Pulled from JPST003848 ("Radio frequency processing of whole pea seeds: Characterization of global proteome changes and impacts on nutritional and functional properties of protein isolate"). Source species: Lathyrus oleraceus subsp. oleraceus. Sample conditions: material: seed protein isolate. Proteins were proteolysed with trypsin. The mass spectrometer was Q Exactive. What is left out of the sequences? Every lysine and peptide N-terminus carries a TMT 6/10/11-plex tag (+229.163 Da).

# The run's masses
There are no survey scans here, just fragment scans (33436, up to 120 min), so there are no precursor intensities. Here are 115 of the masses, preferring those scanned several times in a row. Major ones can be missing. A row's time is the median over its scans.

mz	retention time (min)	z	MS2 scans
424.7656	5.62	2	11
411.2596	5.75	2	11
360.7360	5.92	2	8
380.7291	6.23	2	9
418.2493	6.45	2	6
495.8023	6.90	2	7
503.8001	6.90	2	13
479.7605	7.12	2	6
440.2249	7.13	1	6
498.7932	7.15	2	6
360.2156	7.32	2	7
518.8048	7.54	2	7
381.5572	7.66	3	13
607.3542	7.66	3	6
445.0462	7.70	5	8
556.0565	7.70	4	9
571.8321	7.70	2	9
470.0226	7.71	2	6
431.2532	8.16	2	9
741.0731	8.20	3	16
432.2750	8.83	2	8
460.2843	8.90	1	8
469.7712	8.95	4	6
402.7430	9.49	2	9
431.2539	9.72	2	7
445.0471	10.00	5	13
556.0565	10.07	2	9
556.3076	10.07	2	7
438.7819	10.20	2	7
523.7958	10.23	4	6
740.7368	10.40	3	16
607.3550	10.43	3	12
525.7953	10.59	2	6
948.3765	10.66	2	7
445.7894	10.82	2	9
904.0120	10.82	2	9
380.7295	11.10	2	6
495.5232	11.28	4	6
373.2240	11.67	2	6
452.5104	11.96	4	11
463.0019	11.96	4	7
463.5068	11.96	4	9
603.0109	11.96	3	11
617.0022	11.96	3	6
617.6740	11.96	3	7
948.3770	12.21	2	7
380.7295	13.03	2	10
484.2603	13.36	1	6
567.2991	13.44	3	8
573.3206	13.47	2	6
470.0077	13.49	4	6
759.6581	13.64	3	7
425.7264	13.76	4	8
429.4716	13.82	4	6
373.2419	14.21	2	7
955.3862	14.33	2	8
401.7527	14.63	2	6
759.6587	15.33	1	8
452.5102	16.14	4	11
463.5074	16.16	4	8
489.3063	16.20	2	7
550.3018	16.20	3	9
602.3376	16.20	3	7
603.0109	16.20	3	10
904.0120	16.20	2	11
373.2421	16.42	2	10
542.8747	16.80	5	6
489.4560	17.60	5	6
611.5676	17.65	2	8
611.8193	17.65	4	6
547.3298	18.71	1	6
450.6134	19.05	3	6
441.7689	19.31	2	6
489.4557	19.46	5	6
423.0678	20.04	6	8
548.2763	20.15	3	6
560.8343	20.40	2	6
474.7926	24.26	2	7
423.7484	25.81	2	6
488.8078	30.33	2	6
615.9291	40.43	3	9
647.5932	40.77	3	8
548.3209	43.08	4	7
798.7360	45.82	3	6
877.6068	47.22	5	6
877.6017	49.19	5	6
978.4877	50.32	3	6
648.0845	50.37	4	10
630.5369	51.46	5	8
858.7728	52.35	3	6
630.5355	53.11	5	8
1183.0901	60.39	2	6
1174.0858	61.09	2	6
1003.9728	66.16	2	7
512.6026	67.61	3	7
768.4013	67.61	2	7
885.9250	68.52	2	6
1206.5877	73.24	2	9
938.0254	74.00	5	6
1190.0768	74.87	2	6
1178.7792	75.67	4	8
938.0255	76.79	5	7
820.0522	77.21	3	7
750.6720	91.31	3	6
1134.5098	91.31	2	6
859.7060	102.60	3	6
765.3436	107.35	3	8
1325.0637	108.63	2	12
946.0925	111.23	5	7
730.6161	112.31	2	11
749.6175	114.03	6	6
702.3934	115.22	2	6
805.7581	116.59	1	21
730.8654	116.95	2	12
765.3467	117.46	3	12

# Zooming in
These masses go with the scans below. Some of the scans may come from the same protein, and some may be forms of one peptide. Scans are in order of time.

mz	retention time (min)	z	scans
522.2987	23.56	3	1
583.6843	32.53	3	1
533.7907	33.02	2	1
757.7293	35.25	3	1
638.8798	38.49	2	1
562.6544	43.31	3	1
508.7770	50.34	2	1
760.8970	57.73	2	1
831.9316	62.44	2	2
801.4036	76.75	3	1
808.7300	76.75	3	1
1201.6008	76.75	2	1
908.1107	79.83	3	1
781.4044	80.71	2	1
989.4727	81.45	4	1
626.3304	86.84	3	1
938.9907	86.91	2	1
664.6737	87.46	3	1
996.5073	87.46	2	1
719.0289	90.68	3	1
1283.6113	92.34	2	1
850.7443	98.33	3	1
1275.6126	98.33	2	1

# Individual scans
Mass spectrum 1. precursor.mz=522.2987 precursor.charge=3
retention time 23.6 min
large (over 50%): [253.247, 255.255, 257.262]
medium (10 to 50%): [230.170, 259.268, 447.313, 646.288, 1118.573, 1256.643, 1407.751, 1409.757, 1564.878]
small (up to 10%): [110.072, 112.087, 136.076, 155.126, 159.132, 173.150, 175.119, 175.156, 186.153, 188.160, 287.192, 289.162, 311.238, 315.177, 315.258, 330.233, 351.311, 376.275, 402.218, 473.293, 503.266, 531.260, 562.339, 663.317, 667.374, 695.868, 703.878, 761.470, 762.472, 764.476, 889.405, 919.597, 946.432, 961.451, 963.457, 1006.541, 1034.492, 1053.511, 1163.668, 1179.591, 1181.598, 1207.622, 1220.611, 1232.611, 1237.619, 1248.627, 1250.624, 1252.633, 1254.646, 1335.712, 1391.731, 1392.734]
Fragment matches:
whole tag 230.17
precursor 1564.88
y2 447.31
b4 646.29
b6 1118.57
b2 402.22
y4 919.60
y1 376.28
y3 562.34
y6 1163.67
b3 531.26
a3 503.27
b1 287.19
Rank 1: GDEDKDAK (confidence 0.90)
Source protein: Glucose and ribitol dehydrogenase (KIW84_064039, A0A9D5A5M3)

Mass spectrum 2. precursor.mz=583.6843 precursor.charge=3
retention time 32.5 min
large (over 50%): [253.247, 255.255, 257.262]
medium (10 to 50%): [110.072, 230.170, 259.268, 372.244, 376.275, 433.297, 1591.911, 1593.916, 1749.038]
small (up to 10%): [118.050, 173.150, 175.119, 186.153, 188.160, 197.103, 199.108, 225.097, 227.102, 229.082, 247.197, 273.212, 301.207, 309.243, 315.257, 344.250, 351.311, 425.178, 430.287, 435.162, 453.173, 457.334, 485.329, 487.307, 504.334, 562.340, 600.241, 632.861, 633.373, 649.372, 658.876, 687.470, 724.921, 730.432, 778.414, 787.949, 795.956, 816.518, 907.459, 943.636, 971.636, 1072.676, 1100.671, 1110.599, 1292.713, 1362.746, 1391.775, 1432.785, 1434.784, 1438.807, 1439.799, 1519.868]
Fragment matches:
whole tag 230.17
precursor 1749.04
y1 376.28
b2 372.24
y2 433.30
y4 649.37
b1 301.21
b5 971.64
a1 273.21
y6 907.46
b3 485.33
b6 1100.67
y7^2+ 632.86
y5 778.41
a6 1072.68
a3 457.33
a5 943.64
y9^2+ 724.92
b8^2+ 658.88
a2 344.25
y3 562.34
Rank 1: AAIKEESEGK (confidence 0.90)
Source protein: Glyceraldehyde-3-phosphate dehydrogenase, cytosolic (GAPC1, P34922)

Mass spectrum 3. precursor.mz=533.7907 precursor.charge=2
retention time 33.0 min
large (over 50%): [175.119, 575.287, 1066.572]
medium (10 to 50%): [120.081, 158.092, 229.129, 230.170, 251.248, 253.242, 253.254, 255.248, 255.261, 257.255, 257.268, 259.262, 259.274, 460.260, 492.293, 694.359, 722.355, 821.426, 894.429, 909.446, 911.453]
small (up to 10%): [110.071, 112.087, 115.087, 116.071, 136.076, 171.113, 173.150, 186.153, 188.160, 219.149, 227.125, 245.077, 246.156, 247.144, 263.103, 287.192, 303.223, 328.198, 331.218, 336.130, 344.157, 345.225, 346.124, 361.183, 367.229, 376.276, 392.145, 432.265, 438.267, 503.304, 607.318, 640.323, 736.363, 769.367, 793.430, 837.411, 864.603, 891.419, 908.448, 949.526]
Fragment matches:
b3 575.29
precursor 1066.57
y1 175.12
b4 722.36
y4 492.29
whole tag 230.17
b5 821.43
immonium F 120.08
y1-NH3 158.09
b2 460.26
y2-NH3 229.13
a4 694.36
y5 607.32
a5 793.43
immonium R-NH3 112.09
y2 246.16
y6 736.36
int EDF 392.15
b1 331.22
int FV-CO 219.15
a1 303.22
int DF 263.10
int FV 247.14
int ED 245.08
a2 432.27
y3-NH3 328.20
y3 345.23
int VA 171.11
Rank 1: TEDFVAR (confidence 0.99)
Source protein: Enoyl reductase (ER) domain-containing protein (KIW84_015518, A0A9D5BR15)

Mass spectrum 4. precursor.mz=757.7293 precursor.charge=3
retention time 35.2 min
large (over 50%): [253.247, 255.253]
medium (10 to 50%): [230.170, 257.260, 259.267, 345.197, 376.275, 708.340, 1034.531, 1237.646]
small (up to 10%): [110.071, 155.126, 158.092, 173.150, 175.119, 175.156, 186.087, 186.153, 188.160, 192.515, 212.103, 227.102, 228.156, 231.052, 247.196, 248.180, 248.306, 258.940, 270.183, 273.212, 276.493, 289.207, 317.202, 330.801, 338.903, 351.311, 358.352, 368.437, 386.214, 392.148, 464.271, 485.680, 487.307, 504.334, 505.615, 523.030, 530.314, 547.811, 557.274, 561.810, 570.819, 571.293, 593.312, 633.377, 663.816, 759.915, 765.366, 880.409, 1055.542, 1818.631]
Fragment matches:
whole tag 230.17
b7 1237.65
y1 376.28
y7 1034.53
b4 708.34
b1 317.20
y2 504.33
y3 633.38
b6^2+ 561.81
b3 593.31
b5 765.37
b2 464.27
y2-NH3 487.31
a1 289.21
Rank 1: SFEDGKN[+0.9840]GNTEEQK (confidence 0.90)
Source protein: Endoplasmic reticulum transmembrane protein (KIW84_075447, A0A9D4VVB5)

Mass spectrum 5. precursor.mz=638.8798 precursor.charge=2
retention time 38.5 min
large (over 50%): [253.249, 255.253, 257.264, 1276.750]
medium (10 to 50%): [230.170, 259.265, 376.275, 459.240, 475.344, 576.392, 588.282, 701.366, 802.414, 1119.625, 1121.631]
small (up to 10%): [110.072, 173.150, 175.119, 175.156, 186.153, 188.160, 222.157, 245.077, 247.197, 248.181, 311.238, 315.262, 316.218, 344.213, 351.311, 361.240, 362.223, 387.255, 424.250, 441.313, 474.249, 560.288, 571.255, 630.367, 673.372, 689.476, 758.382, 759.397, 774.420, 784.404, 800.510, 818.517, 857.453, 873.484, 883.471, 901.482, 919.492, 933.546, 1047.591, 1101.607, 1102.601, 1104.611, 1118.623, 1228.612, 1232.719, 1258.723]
Fragment matches:
precursor 1276.75
whole tag 230.17
y1 376.28
b2 459.24
b3 588.28
b5 802.41
b4 701.37
y2 475.34
y3 576.39
b5-H2O 784.40
b1 344.21
a3 560.29
y5 818.52
y4 689.48
b6 901.48
a4 673.37
b6-H2O 883.47
a1 316.22
a5 774.42
y6 933.55
a6 873.48
y5-H2O 800.51
precursor-NH3^2+ 630.37
b3-NH3 571.26
Rank 1: NDELTVK (confidence 0.99)
Source protein: Glyceraldehyde-3-phosphate dehydrogenase, cytosolic (GAPC1, P34922)

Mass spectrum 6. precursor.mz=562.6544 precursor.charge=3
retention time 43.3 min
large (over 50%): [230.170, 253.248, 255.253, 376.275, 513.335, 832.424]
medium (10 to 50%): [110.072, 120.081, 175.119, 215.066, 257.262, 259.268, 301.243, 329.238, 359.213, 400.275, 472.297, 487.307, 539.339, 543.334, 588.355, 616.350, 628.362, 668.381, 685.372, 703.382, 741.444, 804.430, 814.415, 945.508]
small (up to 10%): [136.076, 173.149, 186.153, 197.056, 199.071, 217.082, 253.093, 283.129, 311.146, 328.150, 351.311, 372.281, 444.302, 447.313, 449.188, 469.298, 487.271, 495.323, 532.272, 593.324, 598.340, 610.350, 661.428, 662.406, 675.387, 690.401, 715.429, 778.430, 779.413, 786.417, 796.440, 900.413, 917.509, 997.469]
Fragment matches:
y2 513.34
y1 376.28
whole tag 230.17
b6 832.42
b4 616.35
b5 703.38
y3 628.36
immonium H 110.07
a6 804.43
b1 329.24
b5-H2O 685.37
b3 487.31
b2 400.28
y4 741.44
a1 301.24
b7 945.51
b6-H2O 814.42
a4 588.36
y3-H2O 610.35
int DH 253.09
int SE-H2O 199.07
a5 675.39
a7 917.51
int SE 217.08
b3-H2O 469.30
b4-H2O 598.34
a2 372.28
y2-H2O 495.32
Rank 1: VASESELLDHK (confidence 0.99)
Source protein: Serpin domain-containing protein (KIW84_051541, A0A9D4WMC9)
Likely interfering peptide: ELAFPGSSHEIDR, 3+, precursor 562.96. Ions: y1 175.12, b2 472.30, y4 532.27, b3 543.33, b4 690.40, y8 900.41, y9 997.47

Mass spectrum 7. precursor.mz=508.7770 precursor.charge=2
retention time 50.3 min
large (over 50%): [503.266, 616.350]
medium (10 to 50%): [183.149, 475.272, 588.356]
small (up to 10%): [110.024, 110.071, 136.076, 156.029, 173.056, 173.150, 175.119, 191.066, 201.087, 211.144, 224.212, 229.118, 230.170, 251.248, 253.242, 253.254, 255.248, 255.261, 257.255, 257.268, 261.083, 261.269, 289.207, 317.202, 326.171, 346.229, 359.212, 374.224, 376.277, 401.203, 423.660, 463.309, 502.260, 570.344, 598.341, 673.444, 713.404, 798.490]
Fragment matches:
b3 503.27
b4 616.35
a3 475.27
a4 588.36
int LP-CO 183.15
int PLD 326.17
whole tag 230.17
int LP 211.14
b2 374.22
y2 191.07
y2-H2O 173.06
b1 317.20
b5 713.40
b4-H2O 598.34
y4 401.20
int LD 229.12
a2 346.23
a1 289.21
Rank 1: SGELPLDG (confidence 0.99)
Source protein: Peptidyl-prolyl cis-trans isomerase (KIW84_064279, A0A9D4WB51)

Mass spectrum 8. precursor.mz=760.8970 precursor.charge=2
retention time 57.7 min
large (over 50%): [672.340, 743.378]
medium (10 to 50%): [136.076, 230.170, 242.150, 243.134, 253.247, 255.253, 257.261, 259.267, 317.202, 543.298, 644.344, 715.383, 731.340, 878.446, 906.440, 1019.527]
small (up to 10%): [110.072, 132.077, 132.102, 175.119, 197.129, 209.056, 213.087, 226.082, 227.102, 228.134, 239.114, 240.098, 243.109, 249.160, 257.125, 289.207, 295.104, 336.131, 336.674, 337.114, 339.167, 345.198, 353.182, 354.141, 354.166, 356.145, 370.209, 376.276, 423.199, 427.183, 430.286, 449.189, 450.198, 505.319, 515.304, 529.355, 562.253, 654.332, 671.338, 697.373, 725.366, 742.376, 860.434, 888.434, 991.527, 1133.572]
Fragment matches:
b5 743.38
b4 672.34
b6 906.44
immonium Y 136.08
whole tag 230.17
b1 317.20
a6 878.45
y2-H2O 242.15
a5 715.38
b3 543.30
y2-NH3 243.13
a4 644.34
b7 1019.53
a1 289.21
int NQ 243.11
a3 515.30
int PEE 356.15
int PEEA 427.18
int PE 227.10
y3-H2O 370.21
y1 132.10
b5-H2O 725.37
a7 991.53
b8 1133.57
int LN 228.13
int QQ 257.13
b6-H2O 888.43
b4-H2O 654.33
Rank 1: SPEEAYLNQQL (confidence 0.95)
Source protein: Plant intracellular Ras-group- LRR protein 1 (KIW84_053441, A0A9D4WV31)

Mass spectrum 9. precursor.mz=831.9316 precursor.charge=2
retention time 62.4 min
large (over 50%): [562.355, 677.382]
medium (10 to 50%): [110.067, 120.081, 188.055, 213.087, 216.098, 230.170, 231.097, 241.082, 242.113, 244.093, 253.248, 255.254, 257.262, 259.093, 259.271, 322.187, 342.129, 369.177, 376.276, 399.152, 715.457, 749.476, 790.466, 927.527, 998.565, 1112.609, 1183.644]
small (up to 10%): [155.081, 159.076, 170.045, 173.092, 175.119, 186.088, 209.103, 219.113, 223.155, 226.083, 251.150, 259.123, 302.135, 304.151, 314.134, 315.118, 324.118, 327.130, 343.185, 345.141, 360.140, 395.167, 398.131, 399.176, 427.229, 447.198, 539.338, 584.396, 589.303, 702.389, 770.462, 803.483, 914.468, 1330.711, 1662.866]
Fragment matches:
whole tag 230.17
y2 322.19
immonium F 120.08
b8 1112.61
b3 589.30
b6 914.47
y1 175.12
b4 702.39
Rank 1: TEEIPDVVNDFR (confidence 0.65)
Source protein: a variant or close relative of 12-oxophytodienoate reductase 1 (KIW84_060012, A0A9D4VYV4), if the peptide is right

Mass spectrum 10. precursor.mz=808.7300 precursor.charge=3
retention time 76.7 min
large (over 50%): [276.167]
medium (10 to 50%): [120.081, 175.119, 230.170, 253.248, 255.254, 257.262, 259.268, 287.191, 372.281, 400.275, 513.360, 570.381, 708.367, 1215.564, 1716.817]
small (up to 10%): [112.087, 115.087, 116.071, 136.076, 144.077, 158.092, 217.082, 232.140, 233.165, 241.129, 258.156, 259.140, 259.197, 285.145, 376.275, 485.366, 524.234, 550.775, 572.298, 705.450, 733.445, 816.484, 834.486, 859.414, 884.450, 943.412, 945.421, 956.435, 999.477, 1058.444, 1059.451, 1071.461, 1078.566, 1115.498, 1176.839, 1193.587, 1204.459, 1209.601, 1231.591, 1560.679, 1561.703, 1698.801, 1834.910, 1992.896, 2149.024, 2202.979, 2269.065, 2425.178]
Fragment matches:
y2 276.17
b14 1716.82
b9 1215.56
y1 175.12
b1 287.19
b4 570.38
b2 400.28
whole tag 230.17
immonium F 120.08
a2 372.28
y6 708.37
b3 513.36
b18 2149.02
y2-NH3 259.14
y1-NH3 158.09
b5 733.45
immonium Y 136.08
a5 705.45
b14-H2O 1698.80
y2-H2O 258.16
b6 834.49
immonium R-NH3 112.09
a1 259.20
b6-H2O 816.48
int TD 217.08
a3 485.37
y11 1209.60
Rank 1: GILGYTEDDVVSTDFIGDTR + a sodium ion in place of a proton (+21.982 Da) (site open) (confidence 0.90)
Source protein: Glyceraldehyde-3-phosphate dehydrogenase, cytosolic (GAPC1, P34922)

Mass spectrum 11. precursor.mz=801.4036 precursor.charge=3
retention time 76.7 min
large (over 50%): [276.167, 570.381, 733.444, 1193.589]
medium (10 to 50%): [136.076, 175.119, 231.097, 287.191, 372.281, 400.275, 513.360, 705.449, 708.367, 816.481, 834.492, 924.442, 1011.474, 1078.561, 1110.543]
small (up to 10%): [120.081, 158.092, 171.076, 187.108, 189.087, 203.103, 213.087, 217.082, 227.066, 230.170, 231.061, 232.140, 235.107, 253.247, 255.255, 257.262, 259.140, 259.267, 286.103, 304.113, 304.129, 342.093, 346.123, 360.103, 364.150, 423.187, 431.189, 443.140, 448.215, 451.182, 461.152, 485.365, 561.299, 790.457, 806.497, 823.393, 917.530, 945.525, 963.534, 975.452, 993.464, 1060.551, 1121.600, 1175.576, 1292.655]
Against scan 10, the neutral mass is about 21.98 Da lighter. Shared peaks include that scan's b2, b3, b4, b5, b6, y1, y2 and y6. Shifted by that mass: scan 10's b9 to 1193.59.
Fragment matches:
y2 276.17
b9 1193.59
b4 570.38
b5 733.44
b3 513.36
y9 1011.47
b2 400.28
y6 708.37
a5 705.45
b6 834.49
y10 1110.54
b6-H2O 816.48
a2 372.28
immonium Y 136.08
y1 175.12
b8 1078.56
b1 287.19
y8 924.44
int TE 231.10
y7 823.39
b9-H2O 1175.58
y4 448.22
immonium F 120.08
int TEDD 461.15
int STD 304.11
y2-NH3 259.14
int TE-CO 203.10
b10 1292.66
whole tag 230.17
int EDD-H2O 342.09
y5 561.30
b7 963.53
int TED 346.12
y1-NH3 158.09
int STD-H2O 286.10
a3 485.37
int VS 187.11
b7-H2O 945.53
int ST-H2O 171.08
a6 806.50
y9-H2O 993.46
int GYTE 451.18
int TD 217.08
b8-H2O 1060.55
int EDD 360.10
y4-NH3 431.19
int TDF 364.15
int ST 189.09
int TE-H2O 213.09
int DD 231.06
Rank 1: GILGYTEDDVVSTDFIGDTR (confidence 0.99)
Source protein: Glyceraldehyde-3-phosphate dehydrogenase, cytosolic (GAPC1, P34922)

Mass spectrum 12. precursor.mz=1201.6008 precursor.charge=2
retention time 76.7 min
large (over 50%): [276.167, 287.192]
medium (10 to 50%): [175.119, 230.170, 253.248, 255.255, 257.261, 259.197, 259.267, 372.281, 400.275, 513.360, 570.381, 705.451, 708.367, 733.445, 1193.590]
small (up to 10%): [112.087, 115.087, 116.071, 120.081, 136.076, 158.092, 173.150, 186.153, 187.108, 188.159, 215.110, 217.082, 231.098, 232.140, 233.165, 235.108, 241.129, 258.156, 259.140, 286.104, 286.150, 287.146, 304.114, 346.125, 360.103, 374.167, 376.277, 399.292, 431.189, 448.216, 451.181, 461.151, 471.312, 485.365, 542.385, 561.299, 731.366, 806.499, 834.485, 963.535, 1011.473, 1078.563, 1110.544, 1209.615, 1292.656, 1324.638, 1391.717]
The same neutral mass as scan 11, at another charge and at about the same time. The peaks in common include that scan's b10, y1, y2, y4, y5, y6, y9 and y10.
Fragment matches:
y2 276.17
b1 287.19
b2 400.28
a2 372.28
b9 1193.59
y6 708.37
b4 570.38
b3 513.36
whole tag 230.17
y1 175.12
a5 705.45
b5 733.45
a1 259.20
y11 1209.62
immonium F 120.08
b8 1078.56
b10 1292.66
a3 485.37
y2-NH3 259.14
y1-NH3 158.09
y12 1324.64
int TEDD 461.15
b6 834.49
int STD 304.11
immonium R-NH3 112.09
int GYTE 451.18
y4 448.22
y2-H2O 258.16
y4-NH3 431.19
y9 1011.47
immonium Y 136.08
b7 963.54
int TED 346.13
int TD 217.08
y10 1110.54
int TE 231.10
b11 1391.72
int VS 187.11
y3-NH3 374.17
y5 561.30
int STD-H2O 286.10
a4 542.39
int EDD 360.10
a6 806.50
Rank 1: GILGYTEDDVVSTDFIGDTR (confidence 0.99)
Source protein: Glyceraldehyde-3-phosphate dehydrogenase, cytosolic (GAPC1, P34922)

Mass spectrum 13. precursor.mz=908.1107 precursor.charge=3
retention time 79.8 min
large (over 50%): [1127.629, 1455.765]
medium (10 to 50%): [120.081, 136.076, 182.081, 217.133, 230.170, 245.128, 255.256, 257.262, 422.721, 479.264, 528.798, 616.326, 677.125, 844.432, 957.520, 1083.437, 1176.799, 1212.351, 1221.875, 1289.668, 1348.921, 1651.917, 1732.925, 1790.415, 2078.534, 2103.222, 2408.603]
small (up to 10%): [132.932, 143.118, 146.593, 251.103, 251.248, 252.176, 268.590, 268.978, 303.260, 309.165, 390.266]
Fragment matches:
b11 1455.77
b8 1127.63
b5^2+ 422.72
b7^2+ 528.80
whole tag 230.17
b6^2+ 479.26
immonium Y 136.08
immonium F 120.08
int PF 245.13
b3 616.33
b6 957.52
b5 844.43
y1 182.08
int PF-CO 217.13
Rank 1: RDDVELVAVNDPFITTDYM[+15.9949]TY (confidence 0.85)
Source protein: Glyceraldehyde-3-phosphate dehydrogenase, cytosolic (GAPC1, P34922)

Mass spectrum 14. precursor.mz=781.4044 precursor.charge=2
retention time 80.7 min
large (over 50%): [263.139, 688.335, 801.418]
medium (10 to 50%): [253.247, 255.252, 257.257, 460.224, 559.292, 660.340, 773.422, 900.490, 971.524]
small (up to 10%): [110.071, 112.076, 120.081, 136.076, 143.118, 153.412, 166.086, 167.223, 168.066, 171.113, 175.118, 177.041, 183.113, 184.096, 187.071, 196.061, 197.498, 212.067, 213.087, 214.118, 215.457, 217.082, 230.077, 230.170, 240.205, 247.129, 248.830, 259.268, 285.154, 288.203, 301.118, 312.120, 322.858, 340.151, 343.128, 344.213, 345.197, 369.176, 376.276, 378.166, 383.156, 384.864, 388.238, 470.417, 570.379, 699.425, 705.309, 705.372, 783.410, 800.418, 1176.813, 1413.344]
Fragment matches:
b4 688.34
b5 801.42
y2 263.14
b2 460.22
b6 900.49
b3 559.29
a4 660.34
a5 773.42
b7 971.52
immonium F 120.08
whole tag 230.17
int DP 213.09
b1 345.20
int VA-CO 143.12
int VA 171.11
b5-H2O 783.41
y3 378.17
int ND 230.08
int VN 214.12
y1 166.09
int AVN 285.15
Rank 1: DDVELVAVNDPF (confidence 0.99)
Source protein: Glyceraldehyde-3-phosphate dehydrogenase, cytosolic (GAPC1, P34922)

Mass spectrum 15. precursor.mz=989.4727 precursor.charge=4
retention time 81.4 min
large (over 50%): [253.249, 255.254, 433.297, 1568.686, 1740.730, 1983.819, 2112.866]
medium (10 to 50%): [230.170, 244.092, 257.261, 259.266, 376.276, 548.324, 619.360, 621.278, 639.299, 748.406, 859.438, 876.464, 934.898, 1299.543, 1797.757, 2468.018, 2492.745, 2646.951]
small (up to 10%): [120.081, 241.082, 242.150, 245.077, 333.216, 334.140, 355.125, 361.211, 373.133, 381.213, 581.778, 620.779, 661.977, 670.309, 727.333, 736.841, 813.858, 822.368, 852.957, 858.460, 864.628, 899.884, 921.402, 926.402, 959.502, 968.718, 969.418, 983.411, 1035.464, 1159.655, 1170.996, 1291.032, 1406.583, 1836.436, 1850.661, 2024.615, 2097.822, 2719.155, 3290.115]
Fragment matches:
b18 1983.82
b19 2112.87
y2 433.30
b15 1740.73
b13 1568.69
b3 639.30
whole tag 230.17
y5 748.41
y4 619.36
y3 548.32
b17^2+ 934.90
b16 1797.76
y6-NH3 859.44
b23^2+ 1299.54
int NE 244.09
y6 876.46
y1 376.28
b7 969.42
b9^2+ 620.78
int NEE 373.13
int LQ 242.15
int DE 245.08
b18-H2O^2+ 983.41
b12^2+ 727.33
y9 1159.66
b23-NH3^2+ 1291.03
b1 361.21
y6-H2O 858.46
b10^2+ 670.31
int NEE-H2O 355.13
a1 333.22
Rank 1: MYDSAGDRDVGGDGDGADELNEEVVGILQEADGK (confidence 0.99)
Source protein: Plant intracellular Ras-group- LRR protein 1 (KIW84_053441, A0A9D4WV31)

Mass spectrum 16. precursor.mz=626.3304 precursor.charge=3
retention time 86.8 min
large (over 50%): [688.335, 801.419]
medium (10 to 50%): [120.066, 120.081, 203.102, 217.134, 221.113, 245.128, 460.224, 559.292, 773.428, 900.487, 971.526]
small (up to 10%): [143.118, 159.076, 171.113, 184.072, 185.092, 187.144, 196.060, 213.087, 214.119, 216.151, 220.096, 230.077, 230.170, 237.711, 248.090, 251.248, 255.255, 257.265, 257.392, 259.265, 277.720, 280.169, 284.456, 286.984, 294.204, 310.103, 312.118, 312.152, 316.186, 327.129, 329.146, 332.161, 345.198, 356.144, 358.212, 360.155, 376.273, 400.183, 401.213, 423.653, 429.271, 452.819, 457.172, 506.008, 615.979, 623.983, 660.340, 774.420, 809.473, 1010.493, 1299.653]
Compared with scan 14, the neutral mass is about 315.18 Da heavier. Shared peaks include that scan's b1, b2, b3, b4, b5, b6 and b7.
Fragment matches:
b4 688.34
b5 801.42
b2 460.22
b3 559.29
b6 900.49
int PF-CO 217.13
b7 971.53
int PF 245.13
y2-H2O 203.10
immonium F 120.08
y2 221.11
a5 773.43
y1 120.07
a4 660.34
int VA-CO 143.12
int DP-CO 185.09
b10 1299.65
int ND 230.08
int VND 329.15
int NDP 327.13
int DP 213.09
int PFI 358.21
whole tag 230.17
int DPF 360.16
int VA 171.11
int AVND 400.18
b1 345.20
y3-H2O 316.19
int VN 214.12
Rank 1: DDVELVAVNDPFITT (confidence 0.99)
Source protein: Glyceraldehyde-3-phosphate dehydrogenase, cytosolic (GAPC1, P34922)

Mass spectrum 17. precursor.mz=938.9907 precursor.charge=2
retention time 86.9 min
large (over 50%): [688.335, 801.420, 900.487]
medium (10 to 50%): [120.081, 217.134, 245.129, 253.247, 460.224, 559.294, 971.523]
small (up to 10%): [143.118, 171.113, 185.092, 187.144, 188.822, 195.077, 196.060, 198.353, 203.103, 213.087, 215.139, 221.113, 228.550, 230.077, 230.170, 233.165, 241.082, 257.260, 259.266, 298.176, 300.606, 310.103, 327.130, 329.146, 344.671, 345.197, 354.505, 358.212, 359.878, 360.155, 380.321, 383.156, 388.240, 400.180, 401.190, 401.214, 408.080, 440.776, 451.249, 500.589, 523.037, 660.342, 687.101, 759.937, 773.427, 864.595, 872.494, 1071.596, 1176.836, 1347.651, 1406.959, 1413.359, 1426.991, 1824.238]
The same neutral mass as scan 16, in a different charge state and at about the same time. Shared peaks include scan 16's b1, b2, b3, b4, b5, b6, b7 and y2.
Fragment matches:
b5 801.42
b4 688.34
b6 900.49
b2 460.22
b7 971.52
int PF-CO 217.13
int PF 245.13
b3 559.29
immonium F 120.08
a5 773.43
a4 660.34
whole tag 230.17
int NDP 327.13
int DPF 360.16
int VA 171.11
a6 872.49
int DP 213.09
int PFI 358.21
int DP-CO 185.09
int VA-CO 143.12
int AVND 400.18
int IT 215.14
int IT-CO 187.14
int ND 230.08
int VND 329.15
b1 345.20
y2 221.11
y2-H2O 203.10
Rank 1: DDVELVAVNDPFITT (confidence 0.99)
Source protein: Glyceraldehyde-3-phosphate dehydrogenase, cytosolic (GAPC1, P34922)

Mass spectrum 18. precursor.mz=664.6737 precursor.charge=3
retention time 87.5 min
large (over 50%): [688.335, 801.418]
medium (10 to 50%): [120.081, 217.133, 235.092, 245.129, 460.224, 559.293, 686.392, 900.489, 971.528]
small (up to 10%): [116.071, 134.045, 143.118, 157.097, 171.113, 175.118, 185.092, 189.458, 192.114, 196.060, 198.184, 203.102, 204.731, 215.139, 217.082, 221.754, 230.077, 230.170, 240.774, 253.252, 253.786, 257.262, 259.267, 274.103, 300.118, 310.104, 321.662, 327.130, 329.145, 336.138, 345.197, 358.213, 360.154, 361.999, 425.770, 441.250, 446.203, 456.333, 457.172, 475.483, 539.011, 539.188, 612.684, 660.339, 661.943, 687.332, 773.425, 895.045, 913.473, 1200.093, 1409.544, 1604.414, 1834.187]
Relative to scan 16, the neutral mass is about 115.03 Da heavier. The peaks in common include that scan's b1, b2, b3, b4, b5, b6 and b7. Shifted by that mass: that scan's y1 to 235.09 (y2 here), y2 to 336.14 (y3 here).
Fragment matches:
b4 688.34
b5 801.42
b2 460.22
b6 900.49
int PF 245.13
int PF-CO 217.13
y2 235.09
b7 971.53
b3 559.29
immonium F 120.08
a4 660.34
int TT 203.10
a5 773.43
int VA-CO 143.12
int VND 329.15
whole tag 230.17
y2-H2O 217.08
int VA 171.11
int DPF 360.15
int TT-H2O 185.09
int PFI 358.21
int NDP 327.13
b1 345.20
int IT 215.14
y3 336.14
y1 134.05
int ND 230.08
Rank 1: DDVELVAVNDPFITTD (confidence 0.99)
Source protein: Glyceraldehyde-3-phosphate dehydrogenase, cytosolic (GAPC1, P34922)

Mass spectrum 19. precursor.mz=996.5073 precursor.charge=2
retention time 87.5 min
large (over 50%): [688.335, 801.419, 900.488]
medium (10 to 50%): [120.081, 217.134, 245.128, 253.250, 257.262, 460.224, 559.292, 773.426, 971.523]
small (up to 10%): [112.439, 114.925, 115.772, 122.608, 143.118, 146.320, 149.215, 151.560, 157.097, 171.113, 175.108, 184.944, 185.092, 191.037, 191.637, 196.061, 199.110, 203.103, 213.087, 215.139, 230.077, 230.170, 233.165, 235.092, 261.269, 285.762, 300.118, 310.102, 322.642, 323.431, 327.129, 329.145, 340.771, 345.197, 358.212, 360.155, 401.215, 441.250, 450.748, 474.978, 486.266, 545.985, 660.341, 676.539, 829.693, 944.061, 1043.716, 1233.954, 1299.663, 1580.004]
Same neutral mass as scan 18, at another charge and at about the same time. Recurring here: scan 18's b1, b2, b3, b4, b5, b6, b7 and y2.
Fragment matches:
b5 801.42
b4 688.34
b6 900.49
b7 971.52
b2 460.22
int PF 245.13
int PF-CO 217.13
b3 559.29
a5 773.43
immonium F 120.08
a4 660.34
y2 235.09
b1 345.20
b10 1299.66
int DPF 360.16
int VA 171.11
int NDP 327.13
int ND 230.08
int PFI 358.21
whole tag 230.17
int VND 329.15
int TT 203.10
int IT 215.14
int TT-CO 175.11
int DP-CO 185.09
int DP 213.09
int VA-CO 143.12
Rank 1: DDVELVAVNDPFITTD (confidence 0.99)
Source protein: Glyceraldehyde-3-phosphate dehydrogenase, cytosolic (GAPC1, P34922)

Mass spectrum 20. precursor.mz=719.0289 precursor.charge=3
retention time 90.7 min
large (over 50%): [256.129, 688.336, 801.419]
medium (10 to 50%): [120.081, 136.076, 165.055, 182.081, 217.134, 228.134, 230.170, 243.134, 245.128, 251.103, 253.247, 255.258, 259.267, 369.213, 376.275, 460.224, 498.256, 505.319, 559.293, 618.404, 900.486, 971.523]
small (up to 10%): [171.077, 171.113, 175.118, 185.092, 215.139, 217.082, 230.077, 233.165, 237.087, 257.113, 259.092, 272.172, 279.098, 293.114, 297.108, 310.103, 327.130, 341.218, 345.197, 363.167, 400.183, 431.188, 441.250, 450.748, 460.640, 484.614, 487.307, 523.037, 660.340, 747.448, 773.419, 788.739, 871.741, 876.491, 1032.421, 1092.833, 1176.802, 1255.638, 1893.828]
Against scan 19, the neutral mass is about 163.06 Da heavier. Shared peaks include scan 19's b1, b2, b3, b4, b5, b6 and b7.
Fragment matches:
b4 688.34
b5 801.42
b2 460.22
immonium F 120.08
immonium Y 136.08
b6 900.49
b7 971.52
whole tag 230.17
int PF 245.13
int PF-CO 217.13
b3 559.29
int EL 243.13
y1 182.08
int TD 217.08
a4 660.34
int IT 215.14
y2 297.11
int VA 171.11
y2-H2O 279.10
b1 345.20
int NDP 327.13
int ND 230.08
int AVND 400.18
Rank 1: DDVELVAVNDPFITTDY (confidence 0.99)
Source protein: Glyceraldehyde-3-phosphate dehydrogenase, cytosolic (GAPC1, P34922)

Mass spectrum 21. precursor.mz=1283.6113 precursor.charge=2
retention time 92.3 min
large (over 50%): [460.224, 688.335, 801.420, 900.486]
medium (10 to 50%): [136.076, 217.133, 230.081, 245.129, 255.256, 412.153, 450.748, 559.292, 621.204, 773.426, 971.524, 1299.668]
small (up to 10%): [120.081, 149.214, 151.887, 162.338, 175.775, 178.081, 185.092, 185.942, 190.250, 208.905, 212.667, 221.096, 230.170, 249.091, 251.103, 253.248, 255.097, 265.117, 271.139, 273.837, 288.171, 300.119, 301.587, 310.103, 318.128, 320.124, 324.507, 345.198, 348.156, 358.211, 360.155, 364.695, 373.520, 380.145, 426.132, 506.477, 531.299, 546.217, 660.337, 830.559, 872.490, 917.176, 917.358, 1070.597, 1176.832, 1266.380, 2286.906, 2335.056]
Against scan 13, this peptide measures about 156.10 Da lighter. Moved by the same mass: scan 13's b3 to 460.22 (b2 here), b5 to 688.34 (b4 here), b6 to 801.42 (b5 here), b8 to 971.52 (b7 here), b11 to 1299.67 (b10 here).
Fragment matches:
b5 801.42
b4 688.34
b6 900.49
b2 460.22
b7 971.52
int PF 245.13
b3 559.29
a5 773.43
int PF-CO 217.13
b10 1299.67
immonium Y 136.08
y3-H2O 412.15
a4 660.34
int DPF 360.16
int M[+15.9949]T 249.09
a6 872.49
b1 345.20
b8 1070.60
int TDY 380.15
a3 531.30
int TTD 318.13
whole tag 230.17
immonium F 120.08
int TTD-H2O 300.12
int PFI 358.21
int M[+15.9949]T-CO 221.10
int DYM[+15.9949] 426.13
y2-H2O 265.12
Rank 1: DDVELVAVNDPFITTDYM[+15.9949]TY (confidence 0.90)
Source protein: Glyceraldehyde-3-phosphate dehydrogenase, cytosolic (GAPC1, P34922)

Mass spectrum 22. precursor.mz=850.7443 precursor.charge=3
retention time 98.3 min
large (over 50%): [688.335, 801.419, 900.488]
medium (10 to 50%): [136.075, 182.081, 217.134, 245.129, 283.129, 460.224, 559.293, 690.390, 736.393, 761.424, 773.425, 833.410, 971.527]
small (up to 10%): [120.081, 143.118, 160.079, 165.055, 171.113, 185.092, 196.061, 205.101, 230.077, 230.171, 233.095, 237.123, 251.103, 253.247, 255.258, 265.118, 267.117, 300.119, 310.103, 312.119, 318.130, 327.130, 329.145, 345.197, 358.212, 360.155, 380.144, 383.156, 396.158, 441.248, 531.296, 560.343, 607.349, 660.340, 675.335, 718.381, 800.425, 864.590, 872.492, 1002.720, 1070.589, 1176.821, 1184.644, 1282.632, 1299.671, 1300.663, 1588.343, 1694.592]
Against scan 21, the neutral mass is about 16.00 Da lighter. Recurring here: that scan's b2, b3, b4, b5, b6, b7, b8 and b10.
Fragment matches:
b5 801.42
b4 688.34
b6 900.49
b7 971.53
b2 460.22
int PF 245.13
immonium Y 136.08
b3 559.29
int PF-CO 217.13
y1 182.08
a5 773.43
y2 283.13
a4 660.34
immonium F 120.08
int PFI 358.21
b9 1184.64
int VA-CO 143.12
b10 1299.67
int TTD 318.13
a6 872.49
int NDP 327.13
int DPF 360.16
b1 345.20
int MT 233.10
int TDY 380.14
int VA 171.11
b8 1070.59
y2-H2O 265.12
int ND 230.08
int VND 329.15
int TTD-H2O 300.12
a3 531.30
y3-H2O 396.16
whole tag 230.17
b10-NH3 1282.63
int MT-CO 205.10
int PFITTD 675.34
Rank 1: DDVELVAVNDPFITTDYMTY (confidence 0.99)
Source protein: Glyceraldehyde-3-phosphate dehydrogenase, cytosolic (GAPC1, P34922)

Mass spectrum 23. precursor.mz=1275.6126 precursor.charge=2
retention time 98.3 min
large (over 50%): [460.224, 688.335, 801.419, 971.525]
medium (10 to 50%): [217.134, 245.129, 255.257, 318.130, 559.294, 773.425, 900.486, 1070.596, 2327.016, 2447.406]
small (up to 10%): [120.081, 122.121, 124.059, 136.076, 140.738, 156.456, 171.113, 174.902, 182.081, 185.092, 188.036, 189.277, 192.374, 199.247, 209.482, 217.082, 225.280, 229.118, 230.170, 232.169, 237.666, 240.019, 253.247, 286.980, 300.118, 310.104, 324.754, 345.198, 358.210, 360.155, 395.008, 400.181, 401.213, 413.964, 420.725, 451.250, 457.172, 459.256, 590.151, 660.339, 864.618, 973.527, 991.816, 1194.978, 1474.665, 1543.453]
The same neutral mass as scan 22, at another charge and at about the same time. Shared peaks include that scan's b2, b3, b4, b5, b6, b7, b8 and y1.
Fragment matches:
b5 801.42
b4 688.34
b7 971.53
b2 460.22
b6 900.49
b3 559.29
int PF 245.13
int PF-CO 217.13
b8 1070.60
int TTD 318.13
a5 773.43
int DPF 360.16
a4 660.34
int TTD-H2O 300.12
immonium Y 136.08
int TD 217.08
whole tag 230.17
immonium F 120.08
b1 345.20
int PFI 358.21
int VA 171.11
y1 182.08
int AVND 400.18
int VE 229.12
Rank 1: DDVELVAVNDPFITTDYMTY (confidence 0.90)
Source protein: Glyceraldehyde-3-phosphate dehydrogenase, cytosolic (GAPC1, P34922)

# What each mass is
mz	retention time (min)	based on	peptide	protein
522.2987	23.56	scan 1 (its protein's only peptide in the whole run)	GDEDKDAK	Glucose and ribitol dehydrogenase (A0A9D5A5M3) (rests on one peptide)
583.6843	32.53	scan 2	AAIKEESEGK	GAPC1
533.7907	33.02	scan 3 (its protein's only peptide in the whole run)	TEDFVAR	Enoyl reductase (ER) domain-containing protein (A0A9D5BR15) (rests on one peptide)
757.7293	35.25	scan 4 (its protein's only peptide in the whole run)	SFEDGKN[+0.9840]GNTEEQK	Endoplasmic reticulum transmembrane protein (A0A9D4VVB5) (rests on one peptide)
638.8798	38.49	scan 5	NDELTVK	GAPC1
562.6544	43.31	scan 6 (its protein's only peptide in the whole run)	VASESELLDHK	Serpin domain-containing protein (A0A9D4WMC9) (rests on one peptide)
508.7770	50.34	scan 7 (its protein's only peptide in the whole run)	SGELPLDG	Peptidyl-prolyl cis-trans isomerase (A0A9D4WB51) (rests on one peptide)
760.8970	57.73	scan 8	SPEEAYLNQQL	Plant intracellular Ras-group- LRR protein 1 (A0A9D4WV31)
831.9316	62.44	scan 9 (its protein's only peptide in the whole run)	TEEIPDVVNDFR (uncertain)	a variant or close relative of 12-oxophytodienoate reductase 1 (A0A9D4VYV4), if the peptide is right (rests on one peptide)
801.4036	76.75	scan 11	GILGYTEDDVVSTDFIGDTR	GAPC1
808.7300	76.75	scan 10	GILGYTEDDVVSTDFIGDTR plus a sodium ion in place of a proton (+21.982 Da), site not determined	GAPC1
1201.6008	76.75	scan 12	GILGYTEDDVVSTDFIGDTR	GAPC1
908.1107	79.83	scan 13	RDDVELVAVNDPFITTDYM[+15.9949]TY	GAPC1
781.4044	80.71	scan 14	DDVELVAVNDPF	GAPC1
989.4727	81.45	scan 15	MYDSAGDRDVGGDGDGADELNEEVVGILQEADGK	Plant intracellular Ras-group- LRR protein 1 (A0A9D4WV31)
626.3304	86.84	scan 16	DDVELVAVNDPFITT	GAPC1
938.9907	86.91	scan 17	DDVELVAVNDPFITT	GAPC1
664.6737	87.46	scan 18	DDVELVAVNDPFITTD	GAPC1
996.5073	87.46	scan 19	DDVELVAVNDPFITTD	GAPC1
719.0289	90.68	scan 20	DDVELVAVNDPFITTDY	GAPC1
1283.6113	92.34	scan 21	DDVELVAVNDPFITTDYM[+15.9949]TY	GAPC1
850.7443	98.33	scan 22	DDVELVAVNDPFITTDYMTY	GAPC1
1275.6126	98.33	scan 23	DDVELVAVNDPFITTDYMTY	GAPC1

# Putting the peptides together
- Scans 2, 5, 10, 11, 12, 13, 14, 16, 17, 18, 19, 20, 21, 22 and 23: 9 peptides of Glyceraldehyde-3-phosphate dehydrogenase, cytosolic (GAPC1, P34922). These scans cover residues 26-46, 59-65, 263-272 and 275-294 of its 338 residues.
- Scans 8 and 15: 2 peptides of Plant intracellular Ras-group- LRR protein 1 (KIW84_053441, A0A9D4WV31). These scans cover residues 180-213 and 512-522 of its 522 residues.